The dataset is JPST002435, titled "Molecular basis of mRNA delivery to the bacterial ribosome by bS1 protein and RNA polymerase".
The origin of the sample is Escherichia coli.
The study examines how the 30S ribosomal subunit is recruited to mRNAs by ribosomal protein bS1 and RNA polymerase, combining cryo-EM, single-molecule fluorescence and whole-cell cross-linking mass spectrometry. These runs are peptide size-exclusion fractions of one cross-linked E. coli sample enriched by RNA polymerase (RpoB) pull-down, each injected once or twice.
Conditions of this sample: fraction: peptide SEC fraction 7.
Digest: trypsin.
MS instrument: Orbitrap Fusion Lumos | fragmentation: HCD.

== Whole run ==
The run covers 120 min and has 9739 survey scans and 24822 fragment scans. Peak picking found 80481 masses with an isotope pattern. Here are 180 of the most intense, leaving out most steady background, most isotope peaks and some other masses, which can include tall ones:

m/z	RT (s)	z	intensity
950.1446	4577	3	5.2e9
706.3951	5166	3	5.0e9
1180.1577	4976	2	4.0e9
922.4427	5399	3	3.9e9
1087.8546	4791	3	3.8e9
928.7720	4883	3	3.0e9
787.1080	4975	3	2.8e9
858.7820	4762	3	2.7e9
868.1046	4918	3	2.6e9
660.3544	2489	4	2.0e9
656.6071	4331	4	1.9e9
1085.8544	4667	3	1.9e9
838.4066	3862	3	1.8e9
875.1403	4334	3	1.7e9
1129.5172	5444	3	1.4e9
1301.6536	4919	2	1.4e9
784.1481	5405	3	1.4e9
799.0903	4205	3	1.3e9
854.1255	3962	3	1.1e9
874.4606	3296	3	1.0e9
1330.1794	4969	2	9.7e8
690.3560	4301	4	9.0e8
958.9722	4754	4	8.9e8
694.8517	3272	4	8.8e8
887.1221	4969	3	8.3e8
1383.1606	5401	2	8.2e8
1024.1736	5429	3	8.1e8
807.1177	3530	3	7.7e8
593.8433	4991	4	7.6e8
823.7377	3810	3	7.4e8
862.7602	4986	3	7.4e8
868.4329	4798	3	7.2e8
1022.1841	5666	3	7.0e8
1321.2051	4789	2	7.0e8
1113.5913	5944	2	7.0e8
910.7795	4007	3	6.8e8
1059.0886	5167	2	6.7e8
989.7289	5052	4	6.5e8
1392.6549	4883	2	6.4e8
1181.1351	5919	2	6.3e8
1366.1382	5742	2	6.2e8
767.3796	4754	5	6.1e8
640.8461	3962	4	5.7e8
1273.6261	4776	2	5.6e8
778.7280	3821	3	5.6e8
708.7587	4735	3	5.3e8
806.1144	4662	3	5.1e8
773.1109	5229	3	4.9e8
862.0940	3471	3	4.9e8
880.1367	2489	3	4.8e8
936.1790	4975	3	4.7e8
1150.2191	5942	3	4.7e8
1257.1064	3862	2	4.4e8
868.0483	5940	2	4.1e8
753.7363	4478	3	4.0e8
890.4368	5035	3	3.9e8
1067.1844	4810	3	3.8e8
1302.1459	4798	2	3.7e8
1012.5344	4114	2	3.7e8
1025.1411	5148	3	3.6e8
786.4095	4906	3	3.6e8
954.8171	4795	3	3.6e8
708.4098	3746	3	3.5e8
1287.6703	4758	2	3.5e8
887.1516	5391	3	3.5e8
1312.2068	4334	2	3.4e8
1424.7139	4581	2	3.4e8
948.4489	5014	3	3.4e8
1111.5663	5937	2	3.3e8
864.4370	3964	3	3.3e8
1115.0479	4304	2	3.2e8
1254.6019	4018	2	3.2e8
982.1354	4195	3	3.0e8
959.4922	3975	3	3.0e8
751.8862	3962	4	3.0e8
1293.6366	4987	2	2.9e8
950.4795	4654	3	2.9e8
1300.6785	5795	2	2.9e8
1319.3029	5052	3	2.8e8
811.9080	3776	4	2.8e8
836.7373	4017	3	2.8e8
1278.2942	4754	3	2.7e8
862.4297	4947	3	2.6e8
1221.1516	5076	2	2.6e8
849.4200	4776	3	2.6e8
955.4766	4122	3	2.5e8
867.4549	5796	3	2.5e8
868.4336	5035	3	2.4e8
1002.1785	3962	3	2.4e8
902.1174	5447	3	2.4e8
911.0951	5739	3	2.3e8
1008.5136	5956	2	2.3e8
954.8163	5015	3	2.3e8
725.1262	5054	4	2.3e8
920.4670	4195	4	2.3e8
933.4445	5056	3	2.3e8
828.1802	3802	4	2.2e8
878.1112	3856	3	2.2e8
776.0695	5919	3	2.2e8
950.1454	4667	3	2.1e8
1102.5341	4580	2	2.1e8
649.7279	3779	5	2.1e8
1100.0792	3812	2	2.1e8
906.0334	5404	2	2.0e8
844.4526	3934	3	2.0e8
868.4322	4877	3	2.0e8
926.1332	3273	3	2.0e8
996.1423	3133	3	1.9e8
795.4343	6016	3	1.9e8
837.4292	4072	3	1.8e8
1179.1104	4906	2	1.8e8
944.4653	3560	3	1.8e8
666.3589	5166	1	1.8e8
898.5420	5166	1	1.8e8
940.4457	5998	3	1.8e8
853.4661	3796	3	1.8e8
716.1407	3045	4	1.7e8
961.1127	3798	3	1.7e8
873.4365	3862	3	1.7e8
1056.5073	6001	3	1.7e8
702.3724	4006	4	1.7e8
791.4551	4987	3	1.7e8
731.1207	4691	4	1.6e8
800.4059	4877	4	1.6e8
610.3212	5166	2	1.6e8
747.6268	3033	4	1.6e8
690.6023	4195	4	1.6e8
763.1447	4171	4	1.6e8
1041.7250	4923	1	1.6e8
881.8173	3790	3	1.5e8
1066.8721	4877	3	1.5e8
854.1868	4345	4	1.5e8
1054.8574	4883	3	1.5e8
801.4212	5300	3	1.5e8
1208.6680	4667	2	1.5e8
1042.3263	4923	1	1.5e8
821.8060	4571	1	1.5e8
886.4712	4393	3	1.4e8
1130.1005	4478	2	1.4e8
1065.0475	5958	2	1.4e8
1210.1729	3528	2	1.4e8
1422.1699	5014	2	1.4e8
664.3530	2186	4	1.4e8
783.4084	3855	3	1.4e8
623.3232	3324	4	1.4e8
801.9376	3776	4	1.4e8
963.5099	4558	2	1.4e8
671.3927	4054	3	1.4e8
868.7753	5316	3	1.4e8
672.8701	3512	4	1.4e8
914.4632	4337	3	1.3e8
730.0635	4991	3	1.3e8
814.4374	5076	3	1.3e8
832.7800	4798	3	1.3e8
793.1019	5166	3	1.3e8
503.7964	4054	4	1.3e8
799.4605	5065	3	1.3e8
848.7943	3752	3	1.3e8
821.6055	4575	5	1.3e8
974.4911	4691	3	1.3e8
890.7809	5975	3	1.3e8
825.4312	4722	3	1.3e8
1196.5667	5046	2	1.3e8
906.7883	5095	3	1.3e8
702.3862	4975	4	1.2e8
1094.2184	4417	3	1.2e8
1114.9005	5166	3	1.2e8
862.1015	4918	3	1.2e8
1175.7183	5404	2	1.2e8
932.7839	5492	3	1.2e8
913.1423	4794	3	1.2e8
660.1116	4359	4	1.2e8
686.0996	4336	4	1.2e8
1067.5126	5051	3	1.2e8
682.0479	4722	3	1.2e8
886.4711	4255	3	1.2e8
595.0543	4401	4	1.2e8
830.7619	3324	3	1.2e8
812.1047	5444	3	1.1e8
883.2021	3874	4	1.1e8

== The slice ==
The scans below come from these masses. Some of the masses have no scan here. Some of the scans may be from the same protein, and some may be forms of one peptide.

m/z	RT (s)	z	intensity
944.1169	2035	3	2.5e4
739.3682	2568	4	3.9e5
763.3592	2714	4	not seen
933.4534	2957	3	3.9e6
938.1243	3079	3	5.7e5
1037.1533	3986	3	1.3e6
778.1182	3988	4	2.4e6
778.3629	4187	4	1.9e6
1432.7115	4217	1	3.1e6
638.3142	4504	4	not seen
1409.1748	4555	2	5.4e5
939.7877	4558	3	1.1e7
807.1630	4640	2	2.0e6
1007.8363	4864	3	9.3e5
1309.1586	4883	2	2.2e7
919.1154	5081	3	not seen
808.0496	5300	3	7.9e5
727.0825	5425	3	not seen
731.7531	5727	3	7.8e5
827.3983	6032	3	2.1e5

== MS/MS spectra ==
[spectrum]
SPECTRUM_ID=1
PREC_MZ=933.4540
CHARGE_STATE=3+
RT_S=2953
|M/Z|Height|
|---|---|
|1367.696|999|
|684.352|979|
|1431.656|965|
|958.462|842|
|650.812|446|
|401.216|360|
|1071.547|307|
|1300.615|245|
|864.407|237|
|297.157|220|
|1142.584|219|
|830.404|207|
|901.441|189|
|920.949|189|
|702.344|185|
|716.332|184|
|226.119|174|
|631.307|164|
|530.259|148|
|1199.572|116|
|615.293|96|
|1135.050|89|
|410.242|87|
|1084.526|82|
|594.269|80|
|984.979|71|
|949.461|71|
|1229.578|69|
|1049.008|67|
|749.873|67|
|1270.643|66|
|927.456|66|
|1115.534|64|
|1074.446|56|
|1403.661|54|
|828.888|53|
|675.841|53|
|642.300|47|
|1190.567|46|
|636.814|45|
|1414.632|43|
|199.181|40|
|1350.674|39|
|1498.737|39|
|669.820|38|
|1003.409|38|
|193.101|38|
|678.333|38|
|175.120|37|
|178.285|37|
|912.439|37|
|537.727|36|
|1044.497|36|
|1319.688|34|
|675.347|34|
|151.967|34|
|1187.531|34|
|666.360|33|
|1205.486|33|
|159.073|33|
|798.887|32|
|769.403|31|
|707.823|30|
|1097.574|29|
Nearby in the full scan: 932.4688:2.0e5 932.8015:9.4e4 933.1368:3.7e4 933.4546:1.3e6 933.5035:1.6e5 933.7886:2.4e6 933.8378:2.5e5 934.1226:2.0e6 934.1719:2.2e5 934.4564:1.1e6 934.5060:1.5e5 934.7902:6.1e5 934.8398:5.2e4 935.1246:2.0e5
Call: LLGSFNHGSMANAMPQALGAQATEPER, probability 0.99
Ions assigned:
- y1, 175.120
- a2, 199.181
- int(PQ), 226.119
- int(PQA), 297.157
- y3, 401.216
- int(PQAL), 410.242
- y4, 530.259
- b12++, 615.293
- y5, 631.307
- b13-NH3++, 642.300
- b13++, 650.812
- y13-H2O++, 675.347
- y13-NH3++, 675.841
- y13++, 684.352
- y6, 702.344
- b14-NH3++, 707.823
- b14++, 716.332
- y14++, 749.873
- b7, 769.403
- b16++, 828.888
- y7, 830.404
- b17++, 864.407
- y8, 901.441
- b18-NH3++, 912.439
- b18++, 920.949
- p-H2O+++, 927.456
- b19++, 949.461
- y9, 958.462
- b20++, 984.979
- b10, 1044.497
- b21++, 1049.008
- y10, 1071.547
- b22++, 1084.526
- b11, 1115.534
- b23++, 1135.050
- y11, 1142.584
- b24-H2O++, 1190.567
- b24++, 1199.572
- b12, 1229.578
- y12, 1270.643
- b13, 1300.615
- y13-NH3, 1350.674
- y13, 1367.696
- a14, 1403.661
- b14-NH3, 1414.632
- b14, 1431.656
- y14, 1498.737

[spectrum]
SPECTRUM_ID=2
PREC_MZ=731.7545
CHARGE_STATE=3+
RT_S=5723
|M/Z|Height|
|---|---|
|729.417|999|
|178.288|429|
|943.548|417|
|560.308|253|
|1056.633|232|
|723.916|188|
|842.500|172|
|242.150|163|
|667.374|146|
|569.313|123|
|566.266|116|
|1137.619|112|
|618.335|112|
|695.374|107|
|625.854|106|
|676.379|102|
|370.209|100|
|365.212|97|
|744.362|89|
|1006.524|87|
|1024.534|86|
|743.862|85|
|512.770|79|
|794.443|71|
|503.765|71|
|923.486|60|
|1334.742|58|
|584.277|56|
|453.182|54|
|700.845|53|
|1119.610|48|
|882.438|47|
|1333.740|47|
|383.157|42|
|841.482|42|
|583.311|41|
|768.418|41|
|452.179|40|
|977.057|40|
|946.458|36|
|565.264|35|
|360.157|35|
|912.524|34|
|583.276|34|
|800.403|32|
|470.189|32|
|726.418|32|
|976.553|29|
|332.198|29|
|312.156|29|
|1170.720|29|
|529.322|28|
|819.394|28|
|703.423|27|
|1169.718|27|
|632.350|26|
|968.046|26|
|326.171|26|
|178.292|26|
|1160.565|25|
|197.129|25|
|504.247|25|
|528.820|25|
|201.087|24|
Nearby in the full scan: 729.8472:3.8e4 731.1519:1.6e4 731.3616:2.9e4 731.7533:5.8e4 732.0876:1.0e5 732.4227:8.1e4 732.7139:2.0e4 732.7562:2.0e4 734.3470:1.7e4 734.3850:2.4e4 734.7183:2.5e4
Call: LQQPDIVETLITLPE[Methyl]TQLK, probability 0.80
Ions assigned:
- b2, 242.150
- int(PDI), 326.171
- y6++, 365.212
- b3, 370.209
- y9++, 528.820
- y9++ isotope, 529.322
- b5-NH3, 565.264
- int(PE[Methyl]TQL), 583.311
- a6, 667.374
- b6, 695.374
- y6, 729.417
- b7, 794.443
- y7, 842.500
- y16++, 912.524
- b8, 923.486
- y8, 943.548
- y17-NH3++, 968.046
- y17++, 976.553
- y17++ isotope, 977.057
- b9-H2O, 1006.524
- b9, 1024.534
- y9, 1056.633
- b10-H2O, 1119.610
- b10, 1137.619
- y10, 1169.718
- y10 isotope, 1170.720
- b12-H2O, 1333.740
- b12-H2O isotope, 1334.742

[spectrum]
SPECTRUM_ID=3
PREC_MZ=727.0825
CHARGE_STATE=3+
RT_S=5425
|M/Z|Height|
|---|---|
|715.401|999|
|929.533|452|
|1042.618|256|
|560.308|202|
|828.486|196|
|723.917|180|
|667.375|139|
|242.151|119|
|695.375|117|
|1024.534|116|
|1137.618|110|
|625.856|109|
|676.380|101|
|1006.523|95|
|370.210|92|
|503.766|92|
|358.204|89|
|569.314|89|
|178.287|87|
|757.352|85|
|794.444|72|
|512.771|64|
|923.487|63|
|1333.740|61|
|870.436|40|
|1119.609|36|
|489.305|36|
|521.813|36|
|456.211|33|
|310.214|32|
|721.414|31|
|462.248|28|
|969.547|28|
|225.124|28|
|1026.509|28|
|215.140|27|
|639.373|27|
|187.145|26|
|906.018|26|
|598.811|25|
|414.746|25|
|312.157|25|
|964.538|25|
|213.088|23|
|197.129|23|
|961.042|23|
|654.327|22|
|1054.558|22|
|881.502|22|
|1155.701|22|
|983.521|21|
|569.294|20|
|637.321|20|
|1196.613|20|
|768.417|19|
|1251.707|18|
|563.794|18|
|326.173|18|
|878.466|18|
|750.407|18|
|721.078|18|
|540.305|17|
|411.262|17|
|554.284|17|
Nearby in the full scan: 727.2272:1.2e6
Call: LQQPDIVETLITLPETQLK, probability 0.99
Ions assigned:
- int(TL-CO), 187.145
- int(TL-H2O), 197.129
- int(PD), 213.088
- int(TL), 215.140
- b2-NH3, 225.124
- b2, 242.151
- int(PDI), 326.173
- y6++, 358.204
- b3, 370.210
- y7++, 414.746
- int(PETQ), 456.211
- y4, 489.305
- y9++, 521.813
- int(PDIVE), 554.284
- int(PETQL), 569.294
- b6, 695.375
- y6, 715.401
- p-H2O+++, 721.078
- p-H2O+++ isotope, 721.414
- b7, 794.444
- y7, 828.486
- b8, 923.487
- y8, 929.533
- y17-NH3++, 961.042
- y17++, 969.547
- b9-H2O, 1006.523
- b9, 1024.534
- y9, 1042.618
- b10-H2O, 1119.609
- b10, 1137.618
- y10, 1155.701
- b12-H2O, 1333.740

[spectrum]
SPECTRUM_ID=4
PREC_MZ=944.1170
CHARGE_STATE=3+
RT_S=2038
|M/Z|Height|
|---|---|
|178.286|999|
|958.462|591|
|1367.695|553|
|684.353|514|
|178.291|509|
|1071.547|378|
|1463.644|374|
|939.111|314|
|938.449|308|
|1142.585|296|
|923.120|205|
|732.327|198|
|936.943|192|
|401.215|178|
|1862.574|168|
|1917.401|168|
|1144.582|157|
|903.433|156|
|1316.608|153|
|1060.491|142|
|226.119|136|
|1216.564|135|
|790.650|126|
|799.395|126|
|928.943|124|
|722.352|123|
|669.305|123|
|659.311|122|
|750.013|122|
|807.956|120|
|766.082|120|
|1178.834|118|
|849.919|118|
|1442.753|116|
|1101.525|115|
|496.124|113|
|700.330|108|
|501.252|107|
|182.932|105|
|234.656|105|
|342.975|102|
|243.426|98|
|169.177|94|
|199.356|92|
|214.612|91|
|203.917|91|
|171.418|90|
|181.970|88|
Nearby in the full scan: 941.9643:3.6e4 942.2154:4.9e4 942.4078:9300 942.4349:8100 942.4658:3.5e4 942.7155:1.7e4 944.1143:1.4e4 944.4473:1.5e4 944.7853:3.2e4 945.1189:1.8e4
Relative to scan 1, this peptide measures about 31.99 Da heavier. Recurring here: that scan's y3, y9, y10, y11, y13 and y13++. Moved by the same mass, divided by the ion's charge: that scan's b14 to 1463.644, b14++ to 732.327, b18++ to 936.943.
Call: LLGSFNHGSM[Oxidation]ANAM[Oxidation]PQALGAQATEPER, probability 0.90
Ions assigned:
- int(PQ), 226.119
- y3, 401.215
- y13++, 684.353
- b14++, 732.327
- b18++, 936.943
- p-NH3+++, 938.449
- y9, 958.462
- b10, 1060.491
- y10, 1071.547
- y11, 1142.585
- b13, 1316.608
- y13, 1367.695
- b14, 1463.644

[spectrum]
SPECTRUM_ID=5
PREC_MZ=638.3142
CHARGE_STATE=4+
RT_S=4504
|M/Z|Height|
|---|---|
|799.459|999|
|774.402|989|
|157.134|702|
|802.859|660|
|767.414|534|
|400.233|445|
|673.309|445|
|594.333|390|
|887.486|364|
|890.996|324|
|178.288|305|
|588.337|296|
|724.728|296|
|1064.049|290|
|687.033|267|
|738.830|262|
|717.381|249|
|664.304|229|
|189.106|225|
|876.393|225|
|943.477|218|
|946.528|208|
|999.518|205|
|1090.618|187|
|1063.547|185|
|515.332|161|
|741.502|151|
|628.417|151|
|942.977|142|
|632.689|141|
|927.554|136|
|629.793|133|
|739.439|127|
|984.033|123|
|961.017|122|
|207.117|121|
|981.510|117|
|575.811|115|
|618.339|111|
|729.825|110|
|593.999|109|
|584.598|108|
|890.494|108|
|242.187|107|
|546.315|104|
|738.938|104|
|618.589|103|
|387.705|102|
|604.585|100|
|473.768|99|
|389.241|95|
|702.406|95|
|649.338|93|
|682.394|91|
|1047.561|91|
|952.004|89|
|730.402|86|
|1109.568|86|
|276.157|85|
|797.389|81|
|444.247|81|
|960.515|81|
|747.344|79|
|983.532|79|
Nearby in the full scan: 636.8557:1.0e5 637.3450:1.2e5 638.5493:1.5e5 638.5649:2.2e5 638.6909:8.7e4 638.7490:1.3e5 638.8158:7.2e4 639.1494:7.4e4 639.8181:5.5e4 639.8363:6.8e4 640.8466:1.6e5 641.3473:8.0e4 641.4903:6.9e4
Call: KC[Carbamidomethyl]SMIEHIMQSMQFPAELIEK, probability 0.90
Ions assigned:
- y2, 276.157
- y3, 389.241
- y7++, 400.233
- y8++, 473.768
- b14+++, 584.598
- b10++, 629.793
- b11-H2O++, 664.304
- b11++, 673.309
- y6, 702.406
- b12-H2O++, 729.825
- b12++, 738.830
- y7, 799.459
- b13++, 802.859
- b14++, 876.393
- y8, 946.528

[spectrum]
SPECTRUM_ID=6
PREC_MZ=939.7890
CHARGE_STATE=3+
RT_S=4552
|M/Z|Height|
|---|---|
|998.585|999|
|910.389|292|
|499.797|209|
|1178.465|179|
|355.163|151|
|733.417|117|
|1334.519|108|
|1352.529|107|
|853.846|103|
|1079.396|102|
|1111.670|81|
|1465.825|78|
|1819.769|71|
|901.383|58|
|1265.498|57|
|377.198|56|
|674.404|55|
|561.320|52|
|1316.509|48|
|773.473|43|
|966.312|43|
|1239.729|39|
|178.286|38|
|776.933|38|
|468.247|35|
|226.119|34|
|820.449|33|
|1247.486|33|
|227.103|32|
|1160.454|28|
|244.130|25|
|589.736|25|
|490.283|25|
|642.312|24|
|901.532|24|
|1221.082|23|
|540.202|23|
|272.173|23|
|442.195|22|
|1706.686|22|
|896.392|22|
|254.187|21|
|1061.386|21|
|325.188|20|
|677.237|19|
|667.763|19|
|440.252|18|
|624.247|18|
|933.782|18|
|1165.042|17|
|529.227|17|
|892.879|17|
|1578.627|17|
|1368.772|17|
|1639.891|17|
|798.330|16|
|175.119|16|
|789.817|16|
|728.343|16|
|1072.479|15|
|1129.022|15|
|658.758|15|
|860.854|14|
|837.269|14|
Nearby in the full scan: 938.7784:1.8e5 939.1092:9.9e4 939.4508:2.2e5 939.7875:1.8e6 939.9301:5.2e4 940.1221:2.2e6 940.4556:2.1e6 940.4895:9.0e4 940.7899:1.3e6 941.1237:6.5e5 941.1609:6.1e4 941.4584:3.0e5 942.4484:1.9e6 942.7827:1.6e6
Call: EC[Carbamidomethyl]SHYC[Carbamidomethyl]ELVSSPEQIPQVLAIAMR, probability 0.99
Ions assigned:
- y1, 175.119
- int(PQ), 226.119
- int(PE), 227.103
- int(PQV), 325.188
- int(PEQ), 355.163
- y3, 377.198
- int(SPEQ), 442.195
- int(PEQI), 468.247
- y4, 490.283
- y9++, 499.797
- b8++, 540.202
- y5, 561.320
- b9++, 589.736
- b10-H2O++, 624.247
- b11-H2O++, 667.763
- y6, 674.404
- b5, 677.237
- y13++, 733.417
- y7, 773.473
- y14++, 776.933
- b13++, 789.817
- y15++, 820.449
- b6, 837.269
- b14++, 853.846
- b15-H2O++, 901.383
- y8, 901.532
- b15++, 910.389
- p-H2O+++, 933.782
- b7, 966.312
- y9, 998.585
- b8-H2O, 1061.386
- b18++, 1072.479
- b8, 1079.396
- y10, 1111.670
- b19++, 1129.022
- b9-H2O, 1160.454
- b9, 1178.465
- b21++, 1221.082
- y11, 1239.729
- b10-H2O, 1247.486
- b10, 1265.498
- b11-H2O, 1334.519
- b11, 1352.529
- y12, 1368.772
- y13, 1465.825
- b13, 1578.627
- y15, 1639.891
- b14, 1706.686
- b15, 1819.769

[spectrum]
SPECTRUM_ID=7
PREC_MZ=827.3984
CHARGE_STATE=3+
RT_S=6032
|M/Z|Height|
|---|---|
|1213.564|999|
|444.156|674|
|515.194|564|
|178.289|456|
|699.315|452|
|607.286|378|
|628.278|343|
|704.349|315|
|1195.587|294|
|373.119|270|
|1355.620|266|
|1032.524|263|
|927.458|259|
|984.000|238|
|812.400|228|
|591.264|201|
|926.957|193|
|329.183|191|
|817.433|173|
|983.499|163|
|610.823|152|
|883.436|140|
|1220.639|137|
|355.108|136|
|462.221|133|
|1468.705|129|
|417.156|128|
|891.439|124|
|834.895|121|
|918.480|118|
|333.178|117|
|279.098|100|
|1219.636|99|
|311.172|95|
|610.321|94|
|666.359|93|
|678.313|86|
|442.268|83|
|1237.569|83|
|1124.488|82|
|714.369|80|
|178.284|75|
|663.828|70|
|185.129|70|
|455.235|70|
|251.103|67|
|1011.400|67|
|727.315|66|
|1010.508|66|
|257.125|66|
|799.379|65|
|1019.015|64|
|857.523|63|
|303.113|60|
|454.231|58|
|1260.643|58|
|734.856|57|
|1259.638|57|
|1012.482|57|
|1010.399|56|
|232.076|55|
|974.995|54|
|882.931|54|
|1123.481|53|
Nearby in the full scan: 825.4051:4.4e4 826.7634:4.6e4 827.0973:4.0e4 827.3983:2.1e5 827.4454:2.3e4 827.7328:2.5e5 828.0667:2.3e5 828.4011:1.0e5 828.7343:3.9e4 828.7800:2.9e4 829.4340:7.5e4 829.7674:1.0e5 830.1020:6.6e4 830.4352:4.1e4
Call: C[Carbamidomethyl]TQ[Ammonia-loss]AALALAELC[Carbamidomethyl]YNTLLEEGEK, probability 0.75
Ions assigned:
- int(AL), 185.129
- int(NTL-H2O), 311.172
- int(NTL), 329.183
- y3, 333.178
- b3-H2O, 355.108
- b3, 373.119
- int(NTLL), 442.268
- b4, 444.156
- y4, 462.221
- b5, 515.194
- y5, 591.264
- b6, 628.278
- y11++, 678.313
- b7, 699.315
- y6, 704.349
- y12++, 734.856
- y13++, 799.379
- b8, 812.400
- y7, 817.433
- y14++, 834.895
- y15-NH3++, 882.931
- b9, 883.436
- y15++, 891.439
- y8, 918.480
- y16++, 926.957
- y16++ isotope, 927.458
- y17++, 983.499
- y17++ isotope, 984.000
- y18-NH3++, 1010.508
- b10, 1012.482
- y18++, 1019.015
- y9, 1032.524
- y10, 1195.587
- y11, 1355.620
- y12, 1468.705

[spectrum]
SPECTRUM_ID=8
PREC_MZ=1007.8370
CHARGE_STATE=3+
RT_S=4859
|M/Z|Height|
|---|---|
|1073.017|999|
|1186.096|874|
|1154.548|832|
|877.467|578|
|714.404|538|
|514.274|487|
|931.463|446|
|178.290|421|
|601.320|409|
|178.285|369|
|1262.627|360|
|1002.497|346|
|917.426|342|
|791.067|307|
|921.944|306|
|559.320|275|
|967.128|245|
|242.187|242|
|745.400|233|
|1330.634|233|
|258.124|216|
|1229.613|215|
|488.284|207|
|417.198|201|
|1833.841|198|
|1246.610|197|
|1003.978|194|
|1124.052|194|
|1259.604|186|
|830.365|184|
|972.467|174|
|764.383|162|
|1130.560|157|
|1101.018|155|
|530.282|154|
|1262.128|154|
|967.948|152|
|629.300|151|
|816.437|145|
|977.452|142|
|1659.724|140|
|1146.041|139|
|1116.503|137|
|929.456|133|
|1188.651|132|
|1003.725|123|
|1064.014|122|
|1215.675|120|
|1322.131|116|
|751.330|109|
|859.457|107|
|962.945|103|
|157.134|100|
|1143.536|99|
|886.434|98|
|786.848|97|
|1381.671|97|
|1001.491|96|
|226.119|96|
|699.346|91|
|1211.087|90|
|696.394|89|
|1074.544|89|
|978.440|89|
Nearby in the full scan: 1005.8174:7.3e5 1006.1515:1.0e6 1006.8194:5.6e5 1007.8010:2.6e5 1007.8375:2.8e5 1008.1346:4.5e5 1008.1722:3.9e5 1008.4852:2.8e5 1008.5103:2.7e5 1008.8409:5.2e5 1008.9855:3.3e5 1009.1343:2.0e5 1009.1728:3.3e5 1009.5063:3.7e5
Call: TSEVIAIYPITPSSTMAEQADAWAGNGLK, probability 0.99
Ions assigned:
- y2-H2O, 242.187
- int(AW), 258.124
- b4, 417.198
- y5, 488.284
- b5, 530.282
- y6, 559.320
- b6, 601.320
- b7-H2O, 696.394
- b7, 714.404
- y7, 745.400
- y8, 816.437
- b8-H2O, 859.457
- b8, 877.467
- y18++, 917.426
- y9, 931.463
- y19++, 967.948
- y10, 1002.497
- y21-H2O++, 1064.014
- y21++, 1073.017
- y11, 1130.560
- y22-NH3++, 1146.041
- y22++, 1154.548
- b11, 1188.651
- y23++, 1211.087
- y24++, 1246.610
- y12, 1259.604
- y13, 1330.634
- y18, 1833.841

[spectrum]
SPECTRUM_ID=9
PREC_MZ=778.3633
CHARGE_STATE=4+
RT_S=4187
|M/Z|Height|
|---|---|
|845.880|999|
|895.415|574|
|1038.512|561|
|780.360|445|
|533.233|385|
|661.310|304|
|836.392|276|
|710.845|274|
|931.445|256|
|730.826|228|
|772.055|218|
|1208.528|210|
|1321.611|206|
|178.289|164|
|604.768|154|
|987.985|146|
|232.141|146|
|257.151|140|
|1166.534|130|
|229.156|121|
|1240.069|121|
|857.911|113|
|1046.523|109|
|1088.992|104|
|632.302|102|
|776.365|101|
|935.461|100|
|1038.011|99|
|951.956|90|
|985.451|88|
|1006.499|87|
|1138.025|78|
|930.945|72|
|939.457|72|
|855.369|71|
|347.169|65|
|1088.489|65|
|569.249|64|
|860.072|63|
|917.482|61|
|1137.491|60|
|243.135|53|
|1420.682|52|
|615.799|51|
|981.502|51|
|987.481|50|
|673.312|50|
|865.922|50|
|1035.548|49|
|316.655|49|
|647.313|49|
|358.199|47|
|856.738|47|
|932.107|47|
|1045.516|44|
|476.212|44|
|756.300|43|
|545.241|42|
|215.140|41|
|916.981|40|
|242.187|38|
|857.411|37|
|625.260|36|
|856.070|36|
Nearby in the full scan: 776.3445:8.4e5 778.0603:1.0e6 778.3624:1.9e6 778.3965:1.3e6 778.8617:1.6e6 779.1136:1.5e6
Call: GVC[Carbamidomethyl]DLADKYDALVMVDDSHAVGFVGEN[Deamidated]GR, probability 0.99
Ions assigned:
- y2, 232.141
- y6++, 316.655
- y3, 347.169
- y4, 476.212
- y5, 533.233
- b5, 545.241
- b10++, 569.249
- b11++, 604.768
- y12++, 615.799
- y6, 632.302
- b12++, 661.310
- y13++, 673.312
- b13++, 710.845
- y14++, 730.826
- b14++, 776.365
- y15++, 780.360
- y8, 836.392
- y16++, 845.880
- y24+++, 856.070
- b24+++, 860.072
- y17++, 895.415
- y26+++, 932.107
- y9, 935.461
- y18++, 951.956
- y27+++, 985.451
- y19++, 987.481
- y10, 1006.499
- b20++, 1088.489
- b20++ isotope, 1088.992
- b10, 1137.491
- b21++, 1138.025
- b22++, 1166.534
- b11, 1208.528
- b23++, 1240.069
- b12, 1321.611
- b13, 1420.682

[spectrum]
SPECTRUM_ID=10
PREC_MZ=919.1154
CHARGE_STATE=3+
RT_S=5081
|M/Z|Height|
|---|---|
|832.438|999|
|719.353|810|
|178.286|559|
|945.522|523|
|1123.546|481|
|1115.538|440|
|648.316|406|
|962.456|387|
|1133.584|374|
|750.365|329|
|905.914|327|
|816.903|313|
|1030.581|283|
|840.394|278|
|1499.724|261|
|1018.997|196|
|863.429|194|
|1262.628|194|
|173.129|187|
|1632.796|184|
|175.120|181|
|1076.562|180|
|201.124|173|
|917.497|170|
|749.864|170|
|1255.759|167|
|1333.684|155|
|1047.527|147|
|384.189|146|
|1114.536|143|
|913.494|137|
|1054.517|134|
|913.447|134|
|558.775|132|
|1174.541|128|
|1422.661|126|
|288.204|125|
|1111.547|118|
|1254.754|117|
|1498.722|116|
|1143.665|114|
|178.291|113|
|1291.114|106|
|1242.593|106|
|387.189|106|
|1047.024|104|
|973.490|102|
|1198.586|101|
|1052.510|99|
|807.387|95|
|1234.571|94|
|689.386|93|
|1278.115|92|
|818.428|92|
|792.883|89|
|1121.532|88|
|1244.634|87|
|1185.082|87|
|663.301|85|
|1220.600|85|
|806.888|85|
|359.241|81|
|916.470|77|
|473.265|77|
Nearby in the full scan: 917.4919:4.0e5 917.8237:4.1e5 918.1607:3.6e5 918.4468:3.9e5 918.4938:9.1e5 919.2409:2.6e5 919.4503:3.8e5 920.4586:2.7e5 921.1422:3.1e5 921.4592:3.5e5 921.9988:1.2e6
Call: SLADFEFNKAPLC[Carbamidomethyl]EGMILAC[Carbamidomethyl]EAIR, probability 0.99
Ions assigned:
- a2, 173.129
- y1, 175.120
- b2, 201.124
- y2, 288.204
- y3, 359.241
- b4, 387.189
- y8++, 473.265
- y5, 648.316
- b6, 663.301
- y6, 719.353
- y14++, 816.903
- y7, 832.438
- b15++, 840.394
- b16++, 905.914
- p-NH3+++, 913.447
- y16++, 916.470
- y8, 945.522
- b17++, 962.456
- y17++, 973.490
- b18++, 1018.997
- y18++, 1047.024
- y18++ isotope, 1047.527
- b9, 1052.510
- b19++, 1054.517
- y9, 1076.562
- y19++, 1111.547
- b10, 1123.546
- y10, 1133.584
- y20++, 1185.082
- b11, 1220.600
- b22++, 1234.571
- y21++, 1242.593
- y11, 1262.628
- y22++, 1278.115
- b23++, 1291.114
- b12, 1333.684
- y12, 1422.661
- y14, 1632.796

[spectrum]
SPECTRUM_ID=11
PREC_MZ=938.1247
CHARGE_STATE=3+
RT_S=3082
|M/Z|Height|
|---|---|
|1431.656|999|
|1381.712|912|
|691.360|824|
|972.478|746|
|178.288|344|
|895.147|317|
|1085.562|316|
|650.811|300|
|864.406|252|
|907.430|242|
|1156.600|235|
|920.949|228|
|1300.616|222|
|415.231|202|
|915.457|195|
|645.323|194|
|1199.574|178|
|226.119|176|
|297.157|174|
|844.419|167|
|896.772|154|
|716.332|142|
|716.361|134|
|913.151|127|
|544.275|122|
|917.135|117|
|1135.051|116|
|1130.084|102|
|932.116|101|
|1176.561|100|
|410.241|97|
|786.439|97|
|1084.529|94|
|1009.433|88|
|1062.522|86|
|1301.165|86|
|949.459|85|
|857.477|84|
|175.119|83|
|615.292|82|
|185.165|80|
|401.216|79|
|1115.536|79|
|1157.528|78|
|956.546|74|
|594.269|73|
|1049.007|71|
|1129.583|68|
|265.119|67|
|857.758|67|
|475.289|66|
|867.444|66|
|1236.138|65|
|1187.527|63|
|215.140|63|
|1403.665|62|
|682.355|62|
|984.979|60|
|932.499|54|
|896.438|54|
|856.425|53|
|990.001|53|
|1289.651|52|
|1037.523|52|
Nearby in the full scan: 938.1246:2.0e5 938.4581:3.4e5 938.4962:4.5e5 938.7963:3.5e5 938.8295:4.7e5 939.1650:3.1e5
Against scan 1, this peptide measures about 14.01 Da heavier. Recurring here: scan 1's b18++, b19++, b20++, b21++, b22++, b23++, b24++ and y1. Moved by the same mass: that scan's y3 to 415.231, y4 to 544.275, y5 to 645.323, y6 to 716.361, y7 to 844.419.
Call: LLGSFNHGSMANAMPQALGAQATEPE[Methyl]R, probability 0.70 or LLGSFNHGSMANAMPQALGAQATE[Methyl]PER, probability 0.20
The peaks do not settle the modification site.
Ions assigned (best match):
- y1, 175.119
- int(PQ), 226.119
- int(PQA), 297.157
- int(PQAL), 410.241
- y3, 415.231
- y4, 544.275
- b12++, 615.292
- y5, 645.323
- b13++, 650.811
- y13-H2O++, 682.355
- y13++, 691.360
- b14++, 716.332
- y6, 716.361
- y7, 844.419
- b17++, 864.406
- b9-NH3, 896.438
- y8, 915.457
- b18++, 920.949
- p-H2O+++, 932.116
- b19++, 949.459
- y9, 972.478
- b20++, 984.979
- b21++, 1049.007
- b22++, 1084.529
- y10, 1085.562
- b11, 1115.536
- b23++, 1135.051
- y11, 1156.600
- b24++, 1199.574
- b13, 1300.616
- y13, 1381.712
- a14, 1403.665
- b14, 1431.656

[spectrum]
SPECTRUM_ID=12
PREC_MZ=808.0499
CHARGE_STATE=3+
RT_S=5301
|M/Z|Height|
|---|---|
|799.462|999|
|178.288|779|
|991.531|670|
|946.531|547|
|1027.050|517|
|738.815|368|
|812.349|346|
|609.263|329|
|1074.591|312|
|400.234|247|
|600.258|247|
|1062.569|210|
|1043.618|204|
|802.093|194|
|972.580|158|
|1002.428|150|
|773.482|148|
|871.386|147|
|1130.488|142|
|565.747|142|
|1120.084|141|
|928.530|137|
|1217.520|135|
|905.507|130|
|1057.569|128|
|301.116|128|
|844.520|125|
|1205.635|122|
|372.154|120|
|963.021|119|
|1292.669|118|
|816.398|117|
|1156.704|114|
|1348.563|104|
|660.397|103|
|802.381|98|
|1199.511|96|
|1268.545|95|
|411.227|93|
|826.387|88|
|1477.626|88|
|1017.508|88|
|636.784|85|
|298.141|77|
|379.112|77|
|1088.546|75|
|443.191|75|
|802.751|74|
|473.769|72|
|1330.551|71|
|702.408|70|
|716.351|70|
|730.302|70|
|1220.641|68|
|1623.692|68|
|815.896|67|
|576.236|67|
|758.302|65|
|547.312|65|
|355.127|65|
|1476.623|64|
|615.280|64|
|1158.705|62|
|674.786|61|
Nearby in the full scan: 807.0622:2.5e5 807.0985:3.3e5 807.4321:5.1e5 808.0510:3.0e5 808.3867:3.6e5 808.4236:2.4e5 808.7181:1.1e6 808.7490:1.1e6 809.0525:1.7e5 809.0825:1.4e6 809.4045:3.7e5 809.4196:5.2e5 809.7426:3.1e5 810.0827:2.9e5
Relative to scan 5, the neutral mass is about 128.10 Da lighter. The peaks in common include that scan's y6, y7, y7++, y8 and y8++. Moved by the same mass, divided by the ion's charge: scan 5's b10++ to 565.747 (b9++ here), b11++ to 609.263 (b10++ here), b12++ to 674.786 (b11++ here), b13++ to 738.815 (b12++ here), b14++ to 812.349 (b13++ here).
Call: C[Carbamidomethyl]SMIEHIMQSMQFPAELIEK, probability 0.99
Ions assigned:
- int(PAE), 298.141
- b3, 379.112
- y7++, 400.234
- int(PAEL), 411.227
- y8++, 473.769
- b9++, 565.747
- b10-H2O++, 600.258
- b10++, 609.263
- b11++, 674.786
- y6, 702.408
- b12-NH3++, 730.302
- b12++, 738.815
- b6, 758.302
- y7, 799.462
- p-NH3+++, 802.381
- b13++, 812.349
- b7, 871.386
- y8, 946.531
- b8, 1002.428
- y9-NH3, 1057.569
- y9, 1074.591
- b9, 1130.488
- b10-H2O, 1199.511
- y10, 1205.635
- b10, 1217.520
- y11, 1292.669
- b11-H2O, 1330.551
- b11, 1348.563
- b12, 1476.623
- b12 isotope, 1477.626
- b13, 1623.692

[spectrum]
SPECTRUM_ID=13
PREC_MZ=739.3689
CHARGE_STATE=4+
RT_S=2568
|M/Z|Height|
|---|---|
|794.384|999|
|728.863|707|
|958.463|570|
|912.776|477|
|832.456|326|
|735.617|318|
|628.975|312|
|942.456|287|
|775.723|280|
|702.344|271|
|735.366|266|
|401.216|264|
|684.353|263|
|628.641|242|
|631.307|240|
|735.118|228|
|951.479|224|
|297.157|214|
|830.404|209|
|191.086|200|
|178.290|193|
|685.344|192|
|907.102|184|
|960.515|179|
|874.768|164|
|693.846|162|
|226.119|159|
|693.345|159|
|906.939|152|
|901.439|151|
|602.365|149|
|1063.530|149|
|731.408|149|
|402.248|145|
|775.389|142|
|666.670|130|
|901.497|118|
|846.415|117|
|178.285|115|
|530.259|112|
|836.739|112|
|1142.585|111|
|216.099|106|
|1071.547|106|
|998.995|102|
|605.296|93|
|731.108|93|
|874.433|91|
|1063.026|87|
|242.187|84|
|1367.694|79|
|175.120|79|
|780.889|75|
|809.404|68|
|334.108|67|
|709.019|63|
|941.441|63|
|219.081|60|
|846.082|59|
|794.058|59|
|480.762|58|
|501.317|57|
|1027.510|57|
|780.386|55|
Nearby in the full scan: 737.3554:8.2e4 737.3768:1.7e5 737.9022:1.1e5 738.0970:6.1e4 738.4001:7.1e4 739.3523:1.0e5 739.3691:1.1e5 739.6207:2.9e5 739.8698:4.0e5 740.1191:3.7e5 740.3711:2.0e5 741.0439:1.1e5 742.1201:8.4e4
Against scan 1, this peptide measures about 156.11 Da heavier. Shared peaks include scan 1's y6, y7, y8, y9, y10, y11, y13 and y13++. Shifted by that mass, divided by the ion's charge: scan 1's b12++ to 693.345 (b13++ here), b13++ to 728.863 (b14++ here), b14++ to 794.384 (b15++ here), b16++ to 906.939 (b17++ here), b17++ to 942.456 (b18++ here).
Call: RLLGSFNHGSMANAMPQALGAQATEPER, probability 0.90
Ions assigned:
- y1, 175.120
- int(SM-CO), 191.086
- int(SM), 219.081
- int(PQ), 226.119
- int(PQA), 297.157
- y3, 401.216
- y4, 530.259
- b18+++, 628.641
- b18+++ isotope, 628.975
- y5, 631.307
- y13++, 684.353
- b20+++, 685.344
- b13++, 693.345
- b13++ isotope, 693.846
- y6, 702.344
- b21+++, 709.019
- b14++, 728.863
- p-NH3++++, 735.118
- p-NH3++++ isotope, 735.366
- p-NH3++++ 2nd isotope, 735.617
- b23+++, 775.389
- b23+++ isotope, 775.723
- b15++, 794.384
- y7, 830.404
- y8, 901.439
- b17++, 906.939
- y9-NH3, 941.441
- b18++, 942.456
- y9, 958.463
- b19++, 998.995
- b20++, 1027.510
- b21++, 1063.026
- b21++ isotope, 1063.530
- y10, 1071.547
- y11, 1142.585
- y13, 1367.694

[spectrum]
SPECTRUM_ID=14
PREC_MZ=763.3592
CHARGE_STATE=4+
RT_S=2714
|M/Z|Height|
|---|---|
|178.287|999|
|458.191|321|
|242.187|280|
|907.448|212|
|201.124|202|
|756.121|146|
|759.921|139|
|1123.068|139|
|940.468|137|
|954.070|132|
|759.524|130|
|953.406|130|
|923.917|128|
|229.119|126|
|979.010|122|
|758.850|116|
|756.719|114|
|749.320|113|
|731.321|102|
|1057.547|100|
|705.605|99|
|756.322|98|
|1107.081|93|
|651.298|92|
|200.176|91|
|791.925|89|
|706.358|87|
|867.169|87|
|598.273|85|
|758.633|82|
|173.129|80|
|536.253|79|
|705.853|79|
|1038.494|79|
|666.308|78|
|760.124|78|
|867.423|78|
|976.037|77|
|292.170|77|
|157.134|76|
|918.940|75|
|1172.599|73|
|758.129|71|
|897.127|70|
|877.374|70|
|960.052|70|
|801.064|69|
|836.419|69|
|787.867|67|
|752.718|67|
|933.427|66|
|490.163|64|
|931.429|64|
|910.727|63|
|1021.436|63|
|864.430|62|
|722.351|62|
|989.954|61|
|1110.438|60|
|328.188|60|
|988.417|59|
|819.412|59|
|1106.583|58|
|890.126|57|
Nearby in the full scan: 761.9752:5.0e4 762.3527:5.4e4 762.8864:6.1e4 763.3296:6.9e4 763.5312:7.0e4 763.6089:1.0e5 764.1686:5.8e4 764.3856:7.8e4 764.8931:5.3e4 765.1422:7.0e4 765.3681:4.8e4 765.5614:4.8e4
Call: RSSGGGAVFHDLGNTC[Carbamidomethyl]FTFMAGKPEYDK picked at isotope +1, probability 0.90
Ions assigned:
- b11++, 536.253
- y5, 651.298
- p-NH3++++, 758.850
- b9, 819.412
- y7, 836.419
- y8, 907.448
- b18-H2O++, 923.917
- y16++, 933.427
- y17++, 989.954
- y9, 1038.494

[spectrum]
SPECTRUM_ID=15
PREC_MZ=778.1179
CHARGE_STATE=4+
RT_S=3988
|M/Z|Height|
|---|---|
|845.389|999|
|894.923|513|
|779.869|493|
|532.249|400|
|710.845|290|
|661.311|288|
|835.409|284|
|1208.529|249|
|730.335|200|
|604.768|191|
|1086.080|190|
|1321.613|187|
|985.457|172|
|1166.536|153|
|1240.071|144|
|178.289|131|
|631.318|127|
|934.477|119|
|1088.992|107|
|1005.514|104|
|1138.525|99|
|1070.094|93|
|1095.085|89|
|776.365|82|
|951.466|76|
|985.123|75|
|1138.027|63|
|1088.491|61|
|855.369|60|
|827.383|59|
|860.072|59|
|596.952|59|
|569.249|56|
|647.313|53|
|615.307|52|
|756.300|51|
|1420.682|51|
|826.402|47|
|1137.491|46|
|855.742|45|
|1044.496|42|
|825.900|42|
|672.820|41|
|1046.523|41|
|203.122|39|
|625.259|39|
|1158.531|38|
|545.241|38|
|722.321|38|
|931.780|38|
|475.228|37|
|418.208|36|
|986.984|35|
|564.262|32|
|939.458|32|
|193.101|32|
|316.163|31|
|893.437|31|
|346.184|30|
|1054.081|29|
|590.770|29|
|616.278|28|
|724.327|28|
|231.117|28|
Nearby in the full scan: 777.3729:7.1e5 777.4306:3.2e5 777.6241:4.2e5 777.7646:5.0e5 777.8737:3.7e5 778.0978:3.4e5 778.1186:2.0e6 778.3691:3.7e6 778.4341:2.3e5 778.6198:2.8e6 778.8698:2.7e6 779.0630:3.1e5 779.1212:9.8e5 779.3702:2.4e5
Against scan 9, this peptide measures about 0.98 Da lighter. Shared peaks include scan 9's b13, b13++, b14++, b20++, b21++, b22++, b23++ and b24+++. Moved by the same mass, divided by the ion's charge: that scan's y3 to 346.184, y4 to 475.228, y5 to 532.249, y6 to 631.318, y6++ to 316.163.
Call: GVC[Carbamidomethyl]DLADKYDALVMVDDSHAVGFVGENGR, probability 0.99
Ions assigned:
- int(VM-CO), 203.122
- int(VM), 231.117
- y6++, 316.163
- y3, 346.184
- y8++, 418.208
- y4, 475.228
- y5, 532.249
- b5, 545.241
- b10++, 569.249
- y17+++, 596.952
- b11++, 604.768
- y12++, 615.307
- b6, 616.278
- y6, 631.318
- b12++, 661.311
- y13++, 672.820
- b13++, 710.845
- y14++, 730.335
- b14++, 776.365
- y15++, 779.869
- b15++, 825.900
- b15++ isotope, 826.402
- y8, 835.409
- y16++, 845.389
- y24+++, 855.742
- b24+++, 860.072
- y25+++, 893.437
- y17++, 894.923
- y26+++, 931.780
- y9, 934.477
- y18++, 951.466
- y27+++, 985.123
- y27+++ isotope, 985.457
- y19++, 986.984
- y10, 1005.514
- y20++, 1044.496
- b20++, 1088.491
- b20++ isotope, 1088.992
- b10, 1137.491
- b21++, 1138.027
- b21++ isotope, 1138.525
- b22++, 1166.536
- b11, 1208.529
- b23++, 1240.071
- b12, 1321.613
- b13, 1420.682

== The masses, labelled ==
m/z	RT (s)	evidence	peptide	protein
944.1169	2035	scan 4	LLGSFNHGSM[Oxidation]ANAM[Oxidation]PQALGAQATEPER	poxB
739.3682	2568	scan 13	RLLGSFNHGSMANAMPQALGAQATEPER	poxB
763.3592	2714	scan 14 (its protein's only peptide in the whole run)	RSSGGGAVFHDLGNTC[Carbamidomethyl]FTFMAGKPEYDK picked at isotope +1	lplA (rests on one peptide)
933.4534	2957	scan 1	LLGSFNHGSMANAMPQALGAQATEPER	poxB
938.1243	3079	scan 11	LLGSFNHGSMANAMPQALGAQATEPE[Methyl]R (site uncertain)	poxB
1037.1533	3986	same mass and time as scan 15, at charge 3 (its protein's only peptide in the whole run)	GVC[Carbamidomethyl]DLADKYDALVMVDDSHAVGFVGENGR	kbl (rests on one peptide)
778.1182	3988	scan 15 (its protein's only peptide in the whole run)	GVC[Carbamidomethyl]DLADKYDALVMVDDSHAVGFVGENGR	kbl (rests on one peptide)
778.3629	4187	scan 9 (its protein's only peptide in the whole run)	GVC[Carbamidomethyl]DLADKYDALVMVDDSHAVGFVGEN[Deamidated]GR	kbl (rests on one peptide)
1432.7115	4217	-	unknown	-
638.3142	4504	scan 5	KC[Carbamidomethyl]SMIEHIMQSMQFPAELIEK	seqA
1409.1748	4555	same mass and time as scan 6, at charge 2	EC[Carbamidomethyl]SHYC[Carbamidomethyl]ELVSSPEQIPQVLAIAMR	poxB
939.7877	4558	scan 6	EC[Carbamidomethyl]SHYC[Carbamidomethyl]ELVSSPEQIPQVLAIAMR	poxB
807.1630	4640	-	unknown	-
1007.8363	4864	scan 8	TSEVIAIYPITPSSTMAEQADAWAGNGLK	ydbK
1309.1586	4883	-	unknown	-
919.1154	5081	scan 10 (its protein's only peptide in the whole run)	SLADFEFNKAPLC[Carbamidomethyl]EGMILAC[Carbamidomethyl]EAIR	ychA (rests on one peptide)
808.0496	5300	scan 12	C[Carbamidomethyl]SMIEHIMQSMQFPAELIEK	seqA
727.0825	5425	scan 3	LQQPDIVETLITLPETQLK	gatA
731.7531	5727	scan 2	LQQPDIVETLITLPE[Methyl]TQLK (uncertain)	gatA, if the peptide is right
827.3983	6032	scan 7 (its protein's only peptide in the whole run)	C[Carbamidomethyl]TQ[Ammonia-loss]AALALAELC[Carbamidomethyl]YNTLLEEGEK (uncertain)	gldA, if the peptide is right (rests on one peptide)

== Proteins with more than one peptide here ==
- Scans 1, 4, 6, 11 and 13: 3 peptides of Pyruvate dehydrogenase [ubiquinone] (poxB, P07003). These scans cover residues 123-146 and 398-425 of its 572 residues.
- Scans 5 and 12: 2 peptides of Negative modulator of initiation of replication (seqA, P0AFY8). These scans cover residues 156-176 of its 181 residues.